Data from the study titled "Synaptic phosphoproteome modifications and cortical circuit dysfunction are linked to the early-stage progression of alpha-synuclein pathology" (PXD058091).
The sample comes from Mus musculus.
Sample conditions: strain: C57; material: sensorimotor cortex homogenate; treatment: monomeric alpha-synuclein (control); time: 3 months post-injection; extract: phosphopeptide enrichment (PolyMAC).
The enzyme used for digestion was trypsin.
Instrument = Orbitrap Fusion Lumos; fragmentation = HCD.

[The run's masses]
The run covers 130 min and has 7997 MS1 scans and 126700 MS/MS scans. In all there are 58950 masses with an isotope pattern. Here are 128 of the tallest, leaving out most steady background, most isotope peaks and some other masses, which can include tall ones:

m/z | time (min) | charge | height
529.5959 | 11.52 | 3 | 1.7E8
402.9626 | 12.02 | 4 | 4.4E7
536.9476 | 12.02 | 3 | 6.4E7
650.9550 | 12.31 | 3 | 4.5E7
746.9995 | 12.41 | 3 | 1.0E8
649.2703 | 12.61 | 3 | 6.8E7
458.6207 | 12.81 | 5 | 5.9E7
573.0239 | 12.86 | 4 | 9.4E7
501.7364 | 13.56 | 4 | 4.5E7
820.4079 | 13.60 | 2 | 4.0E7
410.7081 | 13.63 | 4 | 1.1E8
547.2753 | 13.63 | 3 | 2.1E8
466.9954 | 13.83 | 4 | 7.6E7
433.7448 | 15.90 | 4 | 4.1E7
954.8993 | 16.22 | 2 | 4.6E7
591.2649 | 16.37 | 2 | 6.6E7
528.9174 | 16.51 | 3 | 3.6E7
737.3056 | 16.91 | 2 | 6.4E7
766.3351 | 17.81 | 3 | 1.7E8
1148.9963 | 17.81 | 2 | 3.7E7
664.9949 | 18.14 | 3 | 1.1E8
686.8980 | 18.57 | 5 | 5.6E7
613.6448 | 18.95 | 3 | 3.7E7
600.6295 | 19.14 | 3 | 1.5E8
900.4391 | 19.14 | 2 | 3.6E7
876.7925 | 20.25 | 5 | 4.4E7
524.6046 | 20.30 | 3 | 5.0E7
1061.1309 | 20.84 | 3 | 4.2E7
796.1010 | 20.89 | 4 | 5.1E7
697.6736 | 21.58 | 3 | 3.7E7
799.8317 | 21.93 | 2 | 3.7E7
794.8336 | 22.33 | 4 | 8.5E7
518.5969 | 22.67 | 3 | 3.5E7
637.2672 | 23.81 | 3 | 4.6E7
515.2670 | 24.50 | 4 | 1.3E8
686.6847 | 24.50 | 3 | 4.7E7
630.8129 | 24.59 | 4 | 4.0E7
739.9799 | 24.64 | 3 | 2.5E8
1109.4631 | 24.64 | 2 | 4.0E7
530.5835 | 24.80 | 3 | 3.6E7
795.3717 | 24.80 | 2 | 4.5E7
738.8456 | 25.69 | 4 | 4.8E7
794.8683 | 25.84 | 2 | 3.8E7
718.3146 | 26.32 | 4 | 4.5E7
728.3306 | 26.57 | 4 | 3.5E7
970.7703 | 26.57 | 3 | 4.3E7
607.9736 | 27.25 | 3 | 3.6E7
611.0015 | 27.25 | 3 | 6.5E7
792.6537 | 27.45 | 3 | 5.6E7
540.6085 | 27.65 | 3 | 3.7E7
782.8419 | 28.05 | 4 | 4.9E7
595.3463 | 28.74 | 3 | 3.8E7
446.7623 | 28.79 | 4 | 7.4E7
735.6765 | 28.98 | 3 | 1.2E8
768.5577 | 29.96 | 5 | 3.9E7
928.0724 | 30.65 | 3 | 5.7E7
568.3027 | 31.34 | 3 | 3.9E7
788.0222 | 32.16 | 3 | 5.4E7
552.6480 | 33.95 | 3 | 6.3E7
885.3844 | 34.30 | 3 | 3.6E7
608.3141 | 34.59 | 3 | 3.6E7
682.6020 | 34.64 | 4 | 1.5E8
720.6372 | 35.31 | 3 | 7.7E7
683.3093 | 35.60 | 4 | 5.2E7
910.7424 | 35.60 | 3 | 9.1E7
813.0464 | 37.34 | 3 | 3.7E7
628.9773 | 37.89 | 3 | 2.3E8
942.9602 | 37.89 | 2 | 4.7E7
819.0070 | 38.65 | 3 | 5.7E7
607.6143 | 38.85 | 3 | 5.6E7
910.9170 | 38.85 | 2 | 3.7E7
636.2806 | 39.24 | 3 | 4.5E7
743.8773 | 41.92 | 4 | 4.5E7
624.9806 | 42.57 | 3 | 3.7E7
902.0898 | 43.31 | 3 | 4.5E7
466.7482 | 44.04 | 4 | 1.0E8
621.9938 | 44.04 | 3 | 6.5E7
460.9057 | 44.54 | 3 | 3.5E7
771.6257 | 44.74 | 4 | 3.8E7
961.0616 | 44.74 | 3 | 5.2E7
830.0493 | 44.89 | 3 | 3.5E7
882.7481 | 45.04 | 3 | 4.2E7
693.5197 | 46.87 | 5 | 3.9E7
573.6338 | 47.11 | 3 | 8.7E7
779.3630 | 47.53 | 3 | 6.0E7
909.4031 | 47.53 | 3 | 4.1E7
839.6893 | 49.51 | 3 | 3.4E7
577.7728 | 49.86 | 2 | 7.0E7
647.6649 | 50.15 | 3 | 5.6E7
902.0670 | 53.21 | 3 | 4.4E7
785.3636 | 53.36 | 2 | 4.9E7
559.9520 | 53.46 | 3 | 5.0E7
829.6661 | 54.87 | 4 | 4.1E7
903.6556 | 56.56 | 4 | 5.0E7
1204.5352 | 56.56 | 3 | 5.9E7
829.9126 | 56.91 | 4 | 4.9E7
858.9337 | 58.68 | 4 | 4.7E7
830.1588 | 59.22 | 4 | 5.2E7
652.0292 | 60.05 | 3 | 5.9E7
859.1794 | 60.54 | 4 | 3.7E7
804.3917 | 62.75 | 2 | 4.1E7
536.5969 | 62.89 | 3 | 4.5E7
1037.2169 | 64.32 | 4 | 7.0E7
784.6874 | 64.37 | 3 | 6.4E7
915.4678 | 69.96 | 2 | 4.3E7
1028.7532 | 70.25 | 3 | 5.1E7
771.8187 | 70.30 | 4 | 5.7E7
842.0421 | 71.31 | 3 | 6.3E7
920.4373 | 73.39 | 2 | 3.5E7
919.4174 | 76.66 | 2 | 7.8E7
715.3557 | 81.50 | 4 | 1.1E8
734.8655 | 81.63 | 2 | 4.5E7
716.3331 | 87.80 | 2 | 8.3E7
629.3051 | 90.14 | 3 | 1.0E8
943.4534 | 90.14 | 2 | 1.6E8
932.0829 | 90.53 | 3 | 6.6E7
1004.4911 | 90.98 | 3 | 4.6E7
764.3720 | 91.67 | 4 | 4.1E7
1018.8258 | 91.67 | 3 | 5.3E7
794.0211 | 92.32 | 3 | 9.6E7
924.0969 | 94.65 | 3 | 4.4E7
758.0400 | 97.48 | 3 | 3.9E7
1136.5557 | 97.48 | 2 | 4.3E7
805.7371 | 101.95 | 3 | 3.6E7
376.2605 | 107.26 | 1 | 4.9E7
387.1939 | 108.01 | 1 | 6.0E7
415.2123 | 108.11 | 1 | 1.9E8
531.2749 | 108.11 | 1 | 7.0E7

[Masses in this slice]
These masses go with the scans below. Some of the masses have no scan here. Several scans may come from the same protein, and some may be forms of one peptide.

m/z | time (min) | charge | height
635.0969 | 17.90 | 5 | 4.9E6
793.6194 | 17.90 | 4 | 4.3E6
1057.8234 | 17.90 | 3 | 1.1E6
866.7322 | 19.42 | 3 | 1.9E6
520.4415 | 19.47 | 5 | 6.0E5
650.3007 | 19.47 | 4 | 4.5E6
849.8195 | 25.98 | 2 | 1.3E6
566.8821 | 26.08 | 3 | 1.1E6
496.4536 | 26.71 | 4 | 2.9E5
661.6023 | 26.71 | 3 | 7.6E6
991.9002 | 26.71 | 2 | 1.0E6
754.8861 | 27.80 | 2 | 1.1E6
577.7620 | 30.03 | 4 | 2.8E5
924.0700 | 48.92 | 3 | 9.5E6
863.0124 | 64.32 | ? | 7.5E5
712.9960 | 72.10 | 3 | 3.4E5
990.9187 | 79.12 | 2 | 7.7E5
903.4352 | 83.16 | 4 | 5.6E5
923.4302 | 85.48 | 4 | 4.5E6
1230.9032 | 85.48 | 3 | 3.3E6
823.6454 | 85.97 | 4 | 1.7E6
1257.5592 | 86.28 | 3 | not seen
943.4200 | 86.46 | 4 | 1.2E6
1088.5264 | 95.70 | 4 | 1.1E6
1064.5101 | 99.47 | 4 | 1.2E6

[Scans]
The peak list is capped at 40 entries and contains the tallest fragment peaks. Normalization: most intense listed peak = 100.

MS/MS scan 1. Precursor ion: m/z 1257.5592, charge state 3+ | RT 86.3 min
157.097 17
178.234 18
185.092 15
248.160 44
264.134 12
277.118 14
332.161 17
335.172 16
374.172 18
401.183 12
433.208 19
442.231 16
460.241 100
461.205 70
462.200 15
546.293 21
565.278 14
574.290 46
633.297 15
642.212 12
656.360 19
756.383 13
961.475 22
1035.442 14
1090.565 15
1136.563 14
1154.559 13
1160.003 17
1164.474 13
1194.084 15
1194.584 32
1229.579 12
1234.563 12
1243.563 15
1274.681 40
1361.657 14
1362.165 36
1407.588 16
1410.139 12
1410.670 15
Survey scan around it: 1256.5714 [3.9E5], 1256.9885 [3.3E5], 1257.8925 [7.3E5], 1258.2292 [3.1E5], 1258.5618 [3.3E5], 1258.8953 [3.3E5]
Fragment ions:
157.10	a2
185.09	b2
248.16	y2
277.12	FE internal
332.16	b3
374.17	PFE internal
433.21	a4
442.23	y4-18
460.24	y4
461.21	b4
546.29	a5
574.29	b5
656.36	y6
756.38	b7-98
1136.56	y11-98
1194.08	y23-98^2
1194.58	y23-98^2 iso1
1234.56	y23-17^2
1410.14	b26^2
Best hit: SPFEIIS[+79.9663]PPAS[+79.9663]PPEMTGQRVPSAPGQES[+79.9663]PVPDTK 0.60; SPFEIIS[+79.9663]PPAS[+79.9663]PPEMTGQRVPS[+79.9663]APGQESPVPDTK 0.15; SPFEIIS[+79.9663]PPAS[+79.9663]PPEMT[+79.9663]GQRVPSAPGQESPVPDTK 0.05; something else 0.20
From: Microtubule-associated protein 1A (Map1a, Q9QYR6), if the peptide is right

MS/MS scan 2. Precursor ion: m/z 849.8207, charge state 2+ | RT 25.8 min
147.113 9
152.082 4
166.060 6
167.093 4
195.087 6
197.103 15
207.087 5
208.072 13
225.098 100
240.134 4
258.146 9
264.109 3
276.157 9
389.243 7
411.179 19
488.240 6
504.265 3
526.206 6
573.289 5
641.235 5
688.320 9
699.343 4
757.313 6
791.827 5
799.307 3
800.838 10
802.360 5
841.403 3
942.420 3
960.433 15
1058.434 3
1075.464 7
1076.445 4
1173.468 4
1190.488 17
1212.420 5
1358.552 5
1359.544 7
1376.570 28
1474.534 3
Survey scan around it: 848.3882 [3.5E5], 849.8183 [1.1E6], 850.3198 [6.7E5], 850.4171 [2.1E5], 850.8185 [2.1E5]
Fragment ions:
147.11	y1
197.10	a2
207.09	b2-18
225.10	b2
258.15	y2-18
276.16	y2
389.24	y3
411.18	b3
504.27	y4
526.21	b4
573.29	y5-98
641.24	b5
688.32	y6-98
757.31	y13-98^2
799.31	b7
800.84	parent-98^2
802.36	y7-98
960.43	y9-98
1075.46	y10-98
1190.49	y11-98
1212.42	b11-98
1376.57	y12-98
1474.53	y12
Best hit: SHWDDGTNDS[+79.9663]DLEK 0.99
From: Microtubule-associated protein 1A (Map1a, Q9QYR6)

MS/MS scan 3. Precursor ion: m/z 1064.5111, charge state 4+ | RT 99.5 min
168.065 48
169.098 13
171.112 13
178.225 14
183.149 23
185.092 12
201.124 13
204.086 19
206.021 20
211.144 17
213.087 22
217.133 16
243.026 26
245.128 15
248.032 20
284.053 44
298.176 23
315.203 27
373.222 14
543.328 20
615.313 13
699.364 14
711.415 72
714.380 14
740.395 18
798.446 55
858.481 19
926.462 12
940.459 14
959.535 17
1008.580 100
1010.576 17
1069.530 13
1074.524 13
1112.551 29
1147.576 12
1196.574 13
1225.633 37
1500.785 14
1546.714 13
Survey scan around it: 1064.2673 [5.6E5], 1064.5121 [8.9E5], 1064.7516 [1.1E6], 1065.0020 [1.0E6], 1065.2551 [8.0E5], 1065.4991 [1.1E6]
Fragment ions:
217.13	a2
245.13	b2
298.18	PLS internal
543.33	y5
711.42	y7
740.40	b7
798.45	y8
1008.58	y10
Best hit: FPPGLEVAEQS[+79.9663]SGELGPGNEPAAHSLWDLT[+79.9663]PLSPAPLASR 0.20; FPPGLEVAEQSS[+79.9663]GELGPGNEPAAHSLWDLT[+79.9663]PLSPAPLASR 0.20; FPPGLEVAEQSSGELGPGNEPAAHS[+79.9663]LWDLT[+79.9663]PLSPAPLASR 0.10; something else 0.50
From: Microtubule-associated protein 1A (Map1a, Q9QYR6), if the peptide is right

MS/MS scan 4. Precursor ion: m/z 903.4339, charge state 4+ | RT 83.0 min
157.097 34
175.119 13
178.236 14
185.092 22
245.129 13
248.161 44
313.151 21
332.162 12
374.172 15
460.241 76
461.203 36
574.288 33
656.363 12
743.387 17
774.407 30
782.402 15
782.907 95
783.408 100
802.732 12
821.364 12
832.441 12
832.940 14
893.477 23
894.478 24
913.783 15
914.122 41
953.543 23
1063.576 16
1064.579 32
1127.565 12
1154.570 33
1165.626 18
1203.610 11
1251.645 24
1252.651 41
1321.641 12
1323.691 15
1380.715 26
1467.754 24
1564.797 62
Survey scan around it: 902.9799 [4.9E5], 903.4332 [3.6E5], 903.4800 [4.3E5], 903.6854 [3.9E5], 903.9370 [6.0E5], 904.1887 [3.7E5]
Fragment ions:
157.10	a2
185.09	b2
248.16	y2
313.15	SAPG internal
332.16	b3
374.17	PFE internal
460.24	y4
461.20	b4
574.29	b5
656.36	y6
774.41	b7
832.94	y16^2
1154.57	y11
1321.64	y26-98^2
Best hit: SPFEIISPPAS[+79.9663]PPEMTGQRVPSAPGQESPVPDTK 0.75; SPFEIISPPASPPEMT[+79.9663]GQRVPSAPGQESPVPDTK 0.05; something else 0.20
From: Microtubule-associated protein 1A (Map1a, Q9QYR6)

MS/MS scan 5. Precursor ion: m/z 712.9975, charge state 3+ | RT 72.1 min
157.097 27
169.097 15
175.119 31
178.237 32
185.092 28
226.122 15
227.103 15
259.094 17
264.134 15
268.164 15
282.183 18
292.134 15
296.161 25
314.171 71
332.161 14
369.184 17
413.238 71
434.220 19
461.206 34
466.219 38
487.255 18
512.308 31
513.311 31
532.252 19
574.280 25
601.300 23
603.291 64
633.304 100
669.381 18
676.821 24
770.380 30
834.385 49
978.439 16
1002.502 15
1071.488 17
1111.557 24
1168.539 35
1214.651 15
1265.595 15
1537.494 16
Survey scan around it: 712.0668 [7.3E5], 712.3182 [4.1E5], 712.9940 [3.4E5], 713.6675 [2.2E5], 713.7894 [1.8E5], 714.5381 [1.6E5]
Fragment ions:
157.10	a2
175.12	y1
185.09	b2
332.16	b3
434.22	y8-64^2
461.21	b4
466.22	y8^2
487.26	PFEI internal
633.30	y12-98^2
676.82	y13-98^2
770.38	y7-64
834.39	y7
1071.49	y10-98
1168.54	y11-98
1265.60	y12-98
Best hit: SPFEIISPPAS[+79.9663]PPEM[+15.9949]TGQR 0.99
From: Microtubule-associated protein 1A (Map1a, Q9QYR6)

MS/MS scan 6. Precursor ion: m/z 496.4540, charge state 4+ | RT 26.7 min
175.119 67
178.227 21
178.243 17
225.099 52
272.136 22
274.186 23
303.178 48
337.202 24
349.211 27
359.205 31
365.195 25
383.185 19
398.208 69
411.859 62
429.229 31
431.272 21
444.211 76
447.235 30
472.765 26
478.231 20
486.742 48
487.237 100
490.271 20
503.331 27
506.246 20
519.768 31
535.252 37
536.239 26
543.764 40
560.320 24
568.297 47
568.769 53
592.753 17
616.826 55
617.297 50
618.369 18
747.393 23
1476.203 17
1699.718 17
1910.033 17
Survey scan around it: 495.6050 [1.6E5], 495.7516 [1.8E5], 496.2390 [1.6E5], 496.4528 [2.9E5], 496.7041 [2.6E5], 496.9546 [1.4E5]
Against scan 2, the neutral mass is about 284.16 Da heavier. Recurring here: that scan's b2. Moved by the same mass: scan 2's y1 to 431.27 (y4 here), y2 to 560.32 (y5 here).
Fragment ions:
175.12	y1
225.10	b2
303.18	y3
337.20	y6^2
383.19	a3
429.23	y8-98^2
431.27	y4
486.74	y9-98^2
543.76	y10-98^2
560.32	y5
592.75	y10^2
Best hit: SHWDDGTNDS[+79.9663]DLEKGAR 0.99
From: Microtubule-associated protein 1A (Map1a, Q9QYR6)

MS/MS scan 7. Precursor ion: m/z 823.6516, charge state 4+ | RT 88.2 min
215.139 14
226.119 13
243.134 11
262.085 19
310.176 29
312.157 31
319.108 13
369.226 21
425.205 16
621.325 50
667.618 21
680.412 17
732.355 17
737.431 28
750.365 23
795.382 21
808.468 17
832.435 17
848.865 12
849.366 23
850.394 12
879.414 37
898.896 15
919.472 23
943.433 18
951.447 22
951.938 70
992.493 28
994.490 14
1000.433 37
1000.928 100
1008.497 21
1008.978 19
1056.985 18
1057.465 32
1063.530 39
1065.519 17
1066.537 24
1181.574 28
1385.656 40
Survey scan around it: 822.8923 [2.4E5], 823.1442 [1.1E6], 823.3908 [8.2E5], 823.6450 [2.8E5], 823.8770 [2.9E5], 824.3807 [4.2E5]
Fragment ions:
215.14	a2
243.13	b2
312.16	b3-18
369.23	y3
680.41	y6
732.36	y20^3
737.43	y7
808.47	y8
Best hit: ELSSAVSPPNLHSDTPTFSY[+79.9663]ASLAGPTIPPR with an M+2 precursor 0.20; ELSSAVS[+79.9663]PPNLHSDTPTFSYASLAGPTIPPR with an M+2 precursor 0.20; something else 0.60
From: Microtubule-associated protein 1A (Map1a, Q9QYR6), if the peptide is right

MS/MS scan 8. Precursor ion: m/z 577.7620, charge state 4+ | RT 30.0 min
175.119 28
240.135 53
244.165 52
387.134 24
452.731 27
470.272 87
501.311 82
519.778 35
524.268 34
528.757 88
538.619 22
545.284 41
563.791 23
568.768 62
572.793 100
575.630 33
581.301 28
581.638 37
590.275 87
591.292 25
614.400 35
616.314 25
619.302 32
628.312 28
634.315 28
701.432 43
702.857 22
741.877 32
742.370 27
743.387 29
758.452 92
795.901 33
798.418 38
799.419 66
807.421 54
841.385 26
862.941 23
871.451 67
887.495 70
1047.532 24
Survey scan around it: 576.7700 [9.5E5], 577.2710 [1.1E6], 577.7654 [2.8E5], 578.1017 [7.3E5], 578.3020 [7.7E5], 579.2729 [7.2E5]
Fragment ions:
175.12	y1
470.27	y4
887.50	y8
Best hit: VPS[+79.9663]APGQES[+79.9663]PVPDTKSTPPTR 0.25; VPSAPGQES[+79.9663]PVPDTKST[+79.9663]PPTR 0.15; VPSAPGQES[+79.9663]PVPDTKS[+79.9663]TPPTR 0.05; VPSAPGQES[+79.9663]PVPDT[+79.9663]KSTPPTR 0.05; something else 0.50
From: Microtubule-associated protein 1A (Map1a, Q9QYR6), if the peptide is right

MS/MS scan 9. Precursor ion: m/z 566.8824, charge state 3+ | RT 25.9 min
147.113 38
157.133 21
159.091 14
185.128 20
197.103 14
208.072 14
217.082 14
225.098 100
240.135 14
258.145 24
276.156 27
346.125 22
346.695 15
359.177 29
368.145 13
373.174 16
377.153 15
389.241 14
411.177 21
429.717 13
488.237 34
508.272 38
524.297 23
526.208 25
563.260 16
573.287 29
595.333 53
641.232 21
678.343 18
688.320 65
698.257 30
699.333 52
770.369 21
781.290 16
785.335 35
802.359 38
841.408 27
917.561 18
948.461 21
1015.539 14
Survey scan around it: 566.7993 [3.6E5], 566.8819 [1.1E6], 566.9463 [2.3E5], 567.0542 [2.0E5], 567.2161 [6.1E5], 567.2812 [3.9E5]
The same neutral mass as scan 2, in a different charge state and at about the same time. Recurring here: that scan's b2, b3, b4, b5, y1, y2 and y3.
Fragment ions:
147.11	y1
159.09	W immonium
197.10	a2
225.10	b2
258.15	y2-18
276.16	y2
389.24	y3
411.18	b3
526.21	b4
573.29	y5-98
641.23	b5
688.32	y6-98
698.26	b6
781.29	b7-18
802.36	y7-98
Best hit: SHWDDGTNDS[+79.9663]DLEK 0.99
From: Microtubule-associated protein 1A (Map1a, Q9QYR6)

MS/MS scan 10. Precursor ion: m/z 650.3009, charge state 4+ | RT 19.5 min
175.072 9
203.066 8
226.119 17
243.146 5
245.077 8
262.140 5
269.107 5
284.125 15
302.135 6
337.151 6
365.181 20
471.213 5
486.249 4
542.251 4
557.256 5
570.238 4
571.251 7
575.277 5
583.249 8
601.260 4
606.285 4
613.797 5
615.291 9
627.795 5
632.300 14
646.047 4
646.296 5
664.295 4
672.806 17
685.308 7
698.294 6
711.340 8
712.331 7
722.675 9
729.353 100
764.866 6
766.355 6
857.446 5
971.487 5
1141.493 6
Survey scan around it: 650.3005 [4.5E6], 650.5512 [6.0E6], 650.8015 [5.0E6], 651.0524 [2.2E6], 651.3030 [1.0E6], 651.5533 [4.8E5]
Fragment ions:
175.07	a2
203.07	b2
243.15	NK internal
245.08	DE internal
262.14	y2
269.11	MH internal
284.13	b3-18
302.14	b3
365.18	y7^2
471.21	b8^2
486.25	y9^2
570.24	b5
571.25	b10^2
575.28	y5
583.25	PGGQQD internal
606.29	y11-18^2
615.29	y11^2
627.80	b11^2
632.30	y6
646.05	parent-17^4
646.30	parent-17^4 iso1
664.30	y12-17^2
672.81	y12^2
685.31	b12^2
698.29	b6
711.34	y7-18
712.33	y7-17
722.68	y19^3
729.35	y7
764.87	y14^2
766.36	y20^3
857.45	y8
971.49	y9
1141.49	b10
Best hit: DSVMHQKDEALDEENKPGGQQDK 0.99
From: Microtubule-associated protein 1A (Map1a, Q9QYR6)

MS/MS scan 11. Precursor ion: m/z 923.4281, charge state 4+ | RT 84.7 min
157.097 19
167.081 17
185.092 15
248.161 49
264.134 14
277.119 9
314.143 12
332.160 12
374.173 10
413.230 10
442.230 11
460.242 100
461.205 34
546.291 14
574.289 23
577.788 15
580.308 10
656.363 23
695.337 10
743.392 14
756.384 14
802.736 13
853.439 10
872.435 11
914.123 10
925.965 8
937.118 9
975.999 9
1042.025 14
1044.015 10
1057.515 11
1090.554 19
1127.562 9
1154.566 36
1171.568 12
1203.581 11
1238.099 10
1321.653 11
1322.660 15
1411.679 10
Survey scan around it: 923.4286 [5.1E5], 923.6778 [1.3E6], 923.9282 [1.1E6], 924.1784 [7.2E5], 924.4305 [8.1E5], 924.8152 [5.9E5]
Relative to scan 5, this peptide measures about 1553.71 Da heavier. Recurring here: scan 5's b2, b3 and b4.
Fragment ions:
157.10	a2
167.08	b2-18
185.09	b2
248.16	y2
277.12	FE internal
332.16	b3
374.17	PFE internal
442.23	y4-18
460.24	y4
461.21	b4
546.29	a5
574.29	b5
577.79	y11^2
656.36	y6
743.39	y7
756.38	b7-98
853.44	b8-98
872.44	y8
976.00	y19^2
1057.52	y10
1154.57	y11
1321.65	y26-98^2
Best hit: SPFEIIS[+79.9663]PPAS[+79.9663]PPEMTGQRVPSAPGQESPVPDTK 0.85; something else 0.15
From: Microtubule-associated protein 1A (Map1a, Q9QYR6)

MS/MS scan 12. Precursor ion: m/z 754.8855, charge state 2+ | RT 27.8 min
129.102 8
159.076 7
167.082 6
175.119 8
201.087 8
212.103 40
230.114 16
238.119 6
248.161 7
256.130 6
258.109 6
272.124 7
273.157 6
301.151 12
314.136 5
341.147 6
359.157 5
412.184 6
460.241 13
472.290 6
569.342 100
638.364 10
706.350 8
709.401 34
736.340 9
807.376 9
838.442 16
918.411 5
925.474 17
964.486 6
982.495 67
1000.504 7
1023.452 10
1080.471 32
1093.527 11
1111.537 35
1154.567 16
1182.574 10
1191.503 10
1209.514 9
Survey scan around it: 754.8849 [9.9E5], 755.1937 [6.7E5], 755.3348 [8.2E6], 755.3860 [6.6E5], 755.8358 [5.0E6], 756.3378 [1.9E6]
Against scan 11, this peptide measures about 2181.93 Da lighter. The peaks in common include that scan's y2, y4 and y11.
Fragment ions:
129.10	y1-18
248.16	y2
460.24	y4
982.50	y9-18
1000.50	y9
1154.57	y11
Best hit: VPSAPGQESPVPDTK 0.90
From: Microtubule-associated protein 1A (Map1a, Q9QYR6)

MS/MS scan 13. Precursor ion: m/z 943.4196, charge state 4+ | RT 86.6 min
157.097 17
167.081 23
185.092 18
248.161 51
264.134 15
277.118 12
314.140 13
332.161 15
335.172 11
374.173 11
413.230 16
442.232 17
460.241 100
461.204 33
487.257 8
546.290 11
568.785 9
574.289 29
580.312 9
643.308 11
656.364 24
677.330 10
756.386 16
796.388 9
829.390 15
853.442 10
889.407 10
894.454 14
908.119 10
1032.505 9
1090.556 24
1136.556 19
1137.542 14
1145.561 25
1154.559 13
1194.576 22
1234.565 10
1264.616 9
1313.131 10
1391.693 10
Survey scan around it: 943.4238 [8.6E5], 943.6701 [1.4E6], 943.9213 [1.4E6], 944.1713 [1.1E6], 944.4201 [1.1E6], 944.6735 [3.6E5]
Compared with scan 11, the neutral mass is about 79.97 Da heavier. The peaks in common include that scan's b2, b3, b4, b5, y2, y4 and y6.
Fragment ions:
157.10	a2
167.08	b2-18
185.09	b2
248.16	y2
277.12	FE internal
332.16	b3
374.17	PFE internal
442.23	y4-18
460.24	y4
461.20	b4
487.26	PFEI internal
546.29	a5
568.79	y11-98^2
574.29	b5
656.36	y6
853.44	b8-98
1032.51	y20-98^2
1136.56	y11-98
1145.56	y22-98^2
1234.57	y23-17^2
1391.69	y14-98
Best hit: SPFEIIS[+79.9663]PPAS[+79.9663]PPEMTGQRVPSAPGQES[+79.9663]PVPDTK 0.85; something else 0.15
From: Microtubule-associated protein 1A (Map1a, Q9QYR6)

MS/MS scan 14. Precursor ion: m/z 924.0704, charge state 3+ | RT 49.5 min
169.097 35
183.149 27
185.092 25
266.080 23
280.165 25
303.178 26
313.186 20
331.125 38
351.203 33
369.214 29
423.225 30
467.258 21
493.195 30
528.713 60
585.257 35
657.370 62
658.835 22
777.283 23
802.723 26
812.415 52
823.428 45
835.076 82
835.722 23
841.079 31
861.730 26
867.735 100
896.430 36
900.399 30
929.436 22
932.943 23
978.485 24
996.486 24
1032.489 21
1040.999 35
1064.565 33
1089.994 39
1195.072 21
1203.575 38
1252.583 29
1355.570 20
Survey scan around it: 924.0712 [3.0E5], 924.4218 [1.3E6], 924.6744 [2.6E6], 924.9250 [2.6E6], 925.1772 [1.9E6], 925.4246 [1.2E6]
Fragment ions:
169.10	b2
351.20	b4-18
369.21	b4
812.42	b8
978.49	b10-98
1252.58	b12-18
Best hit: APISLSQDPS[+79.9663]PPLNGS[+79.9663]TTSC[+57.0215]GPDRR 0.10; APISLSQDPS[+79.9663]PPLNGSTTS[+79.9663]C[+57.0215]GPDRR 0.10; APISLSQDPS[+79.9663]PPLNGST[+79.9663]TSC[+57.0215]GPDRR 0.05; APISLSQDPS[+79.9663]PPLNGSTT[+79.9663]SC[+57.0215]GPDRR 0.05; something else 0.70
From: Microtubule-associated protein 1A (Map1a, Q9QYR6), if the peptide is right

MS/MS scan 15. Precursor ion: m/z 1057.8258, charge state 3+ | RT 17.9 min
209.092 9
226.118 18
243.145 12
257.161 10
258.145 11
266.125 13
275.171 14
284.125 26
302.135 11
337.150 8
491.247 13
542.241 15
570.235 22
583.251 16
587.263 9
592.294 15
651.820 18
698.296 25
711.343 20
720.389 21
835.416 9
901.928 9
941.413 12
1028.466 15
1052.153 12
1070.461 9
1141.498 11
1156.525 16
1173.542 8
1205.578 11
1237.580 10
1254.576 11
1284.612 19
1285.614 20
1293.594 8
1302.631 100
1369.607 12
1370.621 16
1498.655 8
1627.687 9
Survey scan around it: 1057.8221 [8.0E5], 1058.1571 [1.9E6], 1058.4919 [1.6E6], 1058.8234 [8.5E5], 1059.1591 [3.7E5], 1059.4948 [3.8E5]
Relative to scan 10, this peptide measures about 573.28 Da heavier. Recurring here: scan 10's b3, b5, b6 and b10. Shifted by that mass, divided by the ion's charge: that scan's y2 to 835.42 (y7 here), y6 to 1205.58 (y11 here), y7 to 1302.63 (y12 here), y7^2 to 651.82 (y12^2 here), y11^2 to 901.93 (y16^2 here).
Fragment ions:
243.15	NK internal
257.16	y2-18
258.15	y2-17
266.13	HQ internal
275.17	y2
284.13	b3-18
302.14	b3
491.25	y4
542.24	a5
570.24	b5
583.25	PGGQQD internal
592.29	y5
651.82	y12^2
698.30	b6
720.39	y6
835.42	y7
901.93	y16^2
941.41	b8
1052.15	parent-17^3
1070.46	b9
1141.50	b10
1173.54	y21^2
1205.58	y11
1237.58	y22^2
1254.58	b11
1284.61	y12-18
1285.61	y12-17
1302.63	y12
1369.61	b12
1370.62	b12 iso1
1498.66	b13
1627.69	b14
Best hit: DSVMHQKDEALDEENKPGGQQDKTSEQK 0.99
From: Microtubule-associated protein 1A (Map1a, Q9QYR6)

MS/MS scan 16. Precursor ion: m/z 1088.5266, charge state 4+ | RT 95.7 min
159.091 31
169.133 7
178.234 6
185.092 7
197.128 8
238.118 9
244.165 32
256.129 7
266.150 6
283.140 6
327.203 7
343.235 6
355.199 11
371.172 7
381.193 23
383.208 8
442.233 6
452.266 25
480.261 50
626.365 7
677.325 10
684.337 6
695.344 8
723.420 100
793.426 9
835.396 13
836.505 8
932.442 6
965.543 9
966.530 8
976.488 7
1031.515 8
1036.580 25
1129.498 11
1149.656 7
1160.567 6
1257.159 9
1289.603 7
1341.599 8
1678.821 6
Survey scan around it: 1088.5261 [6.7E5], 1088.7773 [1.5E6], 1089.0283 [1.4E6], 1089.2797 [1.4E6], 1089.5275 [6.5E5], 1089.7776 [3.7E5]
Fragment ions:
159.09	W immonium
169.13	a2
185.09	PS internal
197.13	b2
238.12	PSA-18 internal
244.17	y2
256.13	PSA internal
266.15	b3-18
283.14	PGQ internal
327.20	a4
343.24	y3
355.20	b4
371.17	PSW internal
381.19	PPW internal
383.21	PWV internal
480.26	PPWV internal
626.37	y5
684.34	PSWLAE internal
695.34	PPTRNE internal
723.42	y6
835.40	b9-98
836.51	y7
932.44	b10-98
965.54	y8
1036.58	y9
1129.50	b11
1149.66	y10
1257.16	y22^2
Best hit: VPSAPGQES[+79.9663]PVPDTKST[+79.9663]PPTRNEPTTPSWLAEIPPWVPK 0.35; VPSAPGQES[+79.9663]PVPDTKS[+79.9663]TPPTRNEPTTPSWLAEIPPWVPK 0.15; VPSAPGQES[+79.9663]PVPDT[+79.9663]KSTPPTRNEPTTPSWLAEIPPWVPK 0.05; VPSAPGQES[+79.9663]PVPDTKSTPPTRNEPTT[+79.9663]PSWLAEIPPWVPK 0.05; something else 0.40
From: Microtubule-associated protein 1A (Map1a, Q9QYR6), if the peptide is right

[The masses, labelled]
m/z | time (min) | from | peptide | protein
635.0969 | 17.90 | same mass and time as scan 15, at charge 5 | DSVMHQKDEALDEENKPGGQQDKTSEQK | Map1a
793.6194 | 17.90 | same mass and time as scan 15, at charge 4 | DSVMHQKDEALDEENKPGGQQDKTSEQK | Map1a
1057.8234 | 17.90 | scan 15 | DSVMHQKDEALDEENKPGGQQDKTSEQK | Map1a
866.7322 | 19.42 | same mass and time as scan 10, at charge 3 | DSVMHQKDEALDEENKPGGQQDK | Map1a
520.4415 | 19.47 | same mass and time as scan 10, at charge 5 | DSVMHQKDEALDEENKPGGQQDK | Map1a
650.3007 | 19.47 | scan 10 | DSVMHQKDEALDEENKPGGQQDK | Map1a
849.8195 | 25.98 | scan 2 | SHWDDGTNDS[+79.9663]DLEK | Map1a
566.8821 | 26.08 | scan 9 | SHWDDGTNDS[+79.9663]DLEK | Map1a
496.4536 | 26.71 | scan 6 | SHWDDGTNDS[+79.9663]DLEKGAR | Map1a
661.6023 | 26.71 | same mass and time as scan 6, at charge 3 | SHWDDGTNDS[+79.9663]DLEKGAR | Map1a
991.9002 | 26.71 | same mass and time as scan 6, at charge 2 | SHWDDGTNDS[+79.9663]DLEKGAR | Map1a
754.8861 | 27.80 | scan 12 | VPSAPGQESPVPDTK | Map1a
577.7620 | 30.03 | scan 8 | VPS[+79.9663]APGQES[+79.9663]PVPDTKSTPPTR (only a guess) | Map1a, if the peptide is right
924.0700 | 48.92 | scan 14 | APISLSQDPS[+79.9663]PPLNGS[+79.9663]TTSC[+57.0215]GPDRR (only a guess) | Map1a, if the peptide is right
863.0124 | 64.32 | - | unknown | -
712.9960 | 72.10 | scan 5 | SPFEIISPPAS[+79.9663]PPEM[+15.9949]TGQR | Map1a
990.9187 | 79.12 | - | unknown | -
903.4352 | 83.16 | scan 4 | SPFEIISPPAS[+79.9663]PPEMTGQRVPSAPGQESPVPDTK (site uncertain) | Map1a
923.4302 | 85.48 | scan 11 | SPFEIIS[+79.9663]PPAS[+79.9663]PPEMTGQRVPSAPGQESPVPDTK | Map1a
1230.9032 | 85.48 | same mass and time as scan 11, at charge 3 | SPFEIIS[+79.9663]PPAS[+79.9663]PPEMTGQRVPSAPGQESPVPDTK | Map1a
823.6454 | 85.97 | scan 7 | ELSSAVSPPNLHSDTPTFSY[+79.9663]ASLAGPTIPPR with an M+2 precursor (only a guess) | Map1a, if the peptide is right
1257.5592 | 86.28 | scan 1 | SPFEIIS[+79.9663]PPAS[+79.9663]PPEMTGQRVPSAPGQES[+79.9663]PVPDTK (uncertain) | Map1a, if the peptide is right
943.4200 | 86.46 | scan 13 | SPFEIIS[+79.9663]PPAS[+79.9663]PPEMTGQRVPSAPGQES[+79.9663]PVPDTK | Map1a
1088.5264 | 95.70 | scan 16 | VPSAPGQES[+79.9663]PVPDTKST[+79.9663]PPTRNEPTTPSWLAEIPPWVPK (only a guess) | Map1a, if the peptide is right
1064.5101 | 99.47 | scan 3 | FPPGLEVAEQS[+79.9663]SGELGPGNEPAAHSLWDLT[+79.9663]PLSPAPLASR (only a guess) | Map1a, if the peptide is right

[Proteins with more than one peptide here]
- Scans 2, 4, 5, 6, 9, 10, 11, 12, 13 and 15: 7 peptides of Microtubule-associated protein 1A (Map1a, Q9QYR6). These scans cover residues 1369-1396, 1762-1795 and 2073-2089 of its 2776 residues. Scans 1, 3, 7, 8, 14 and 16 may belong here too.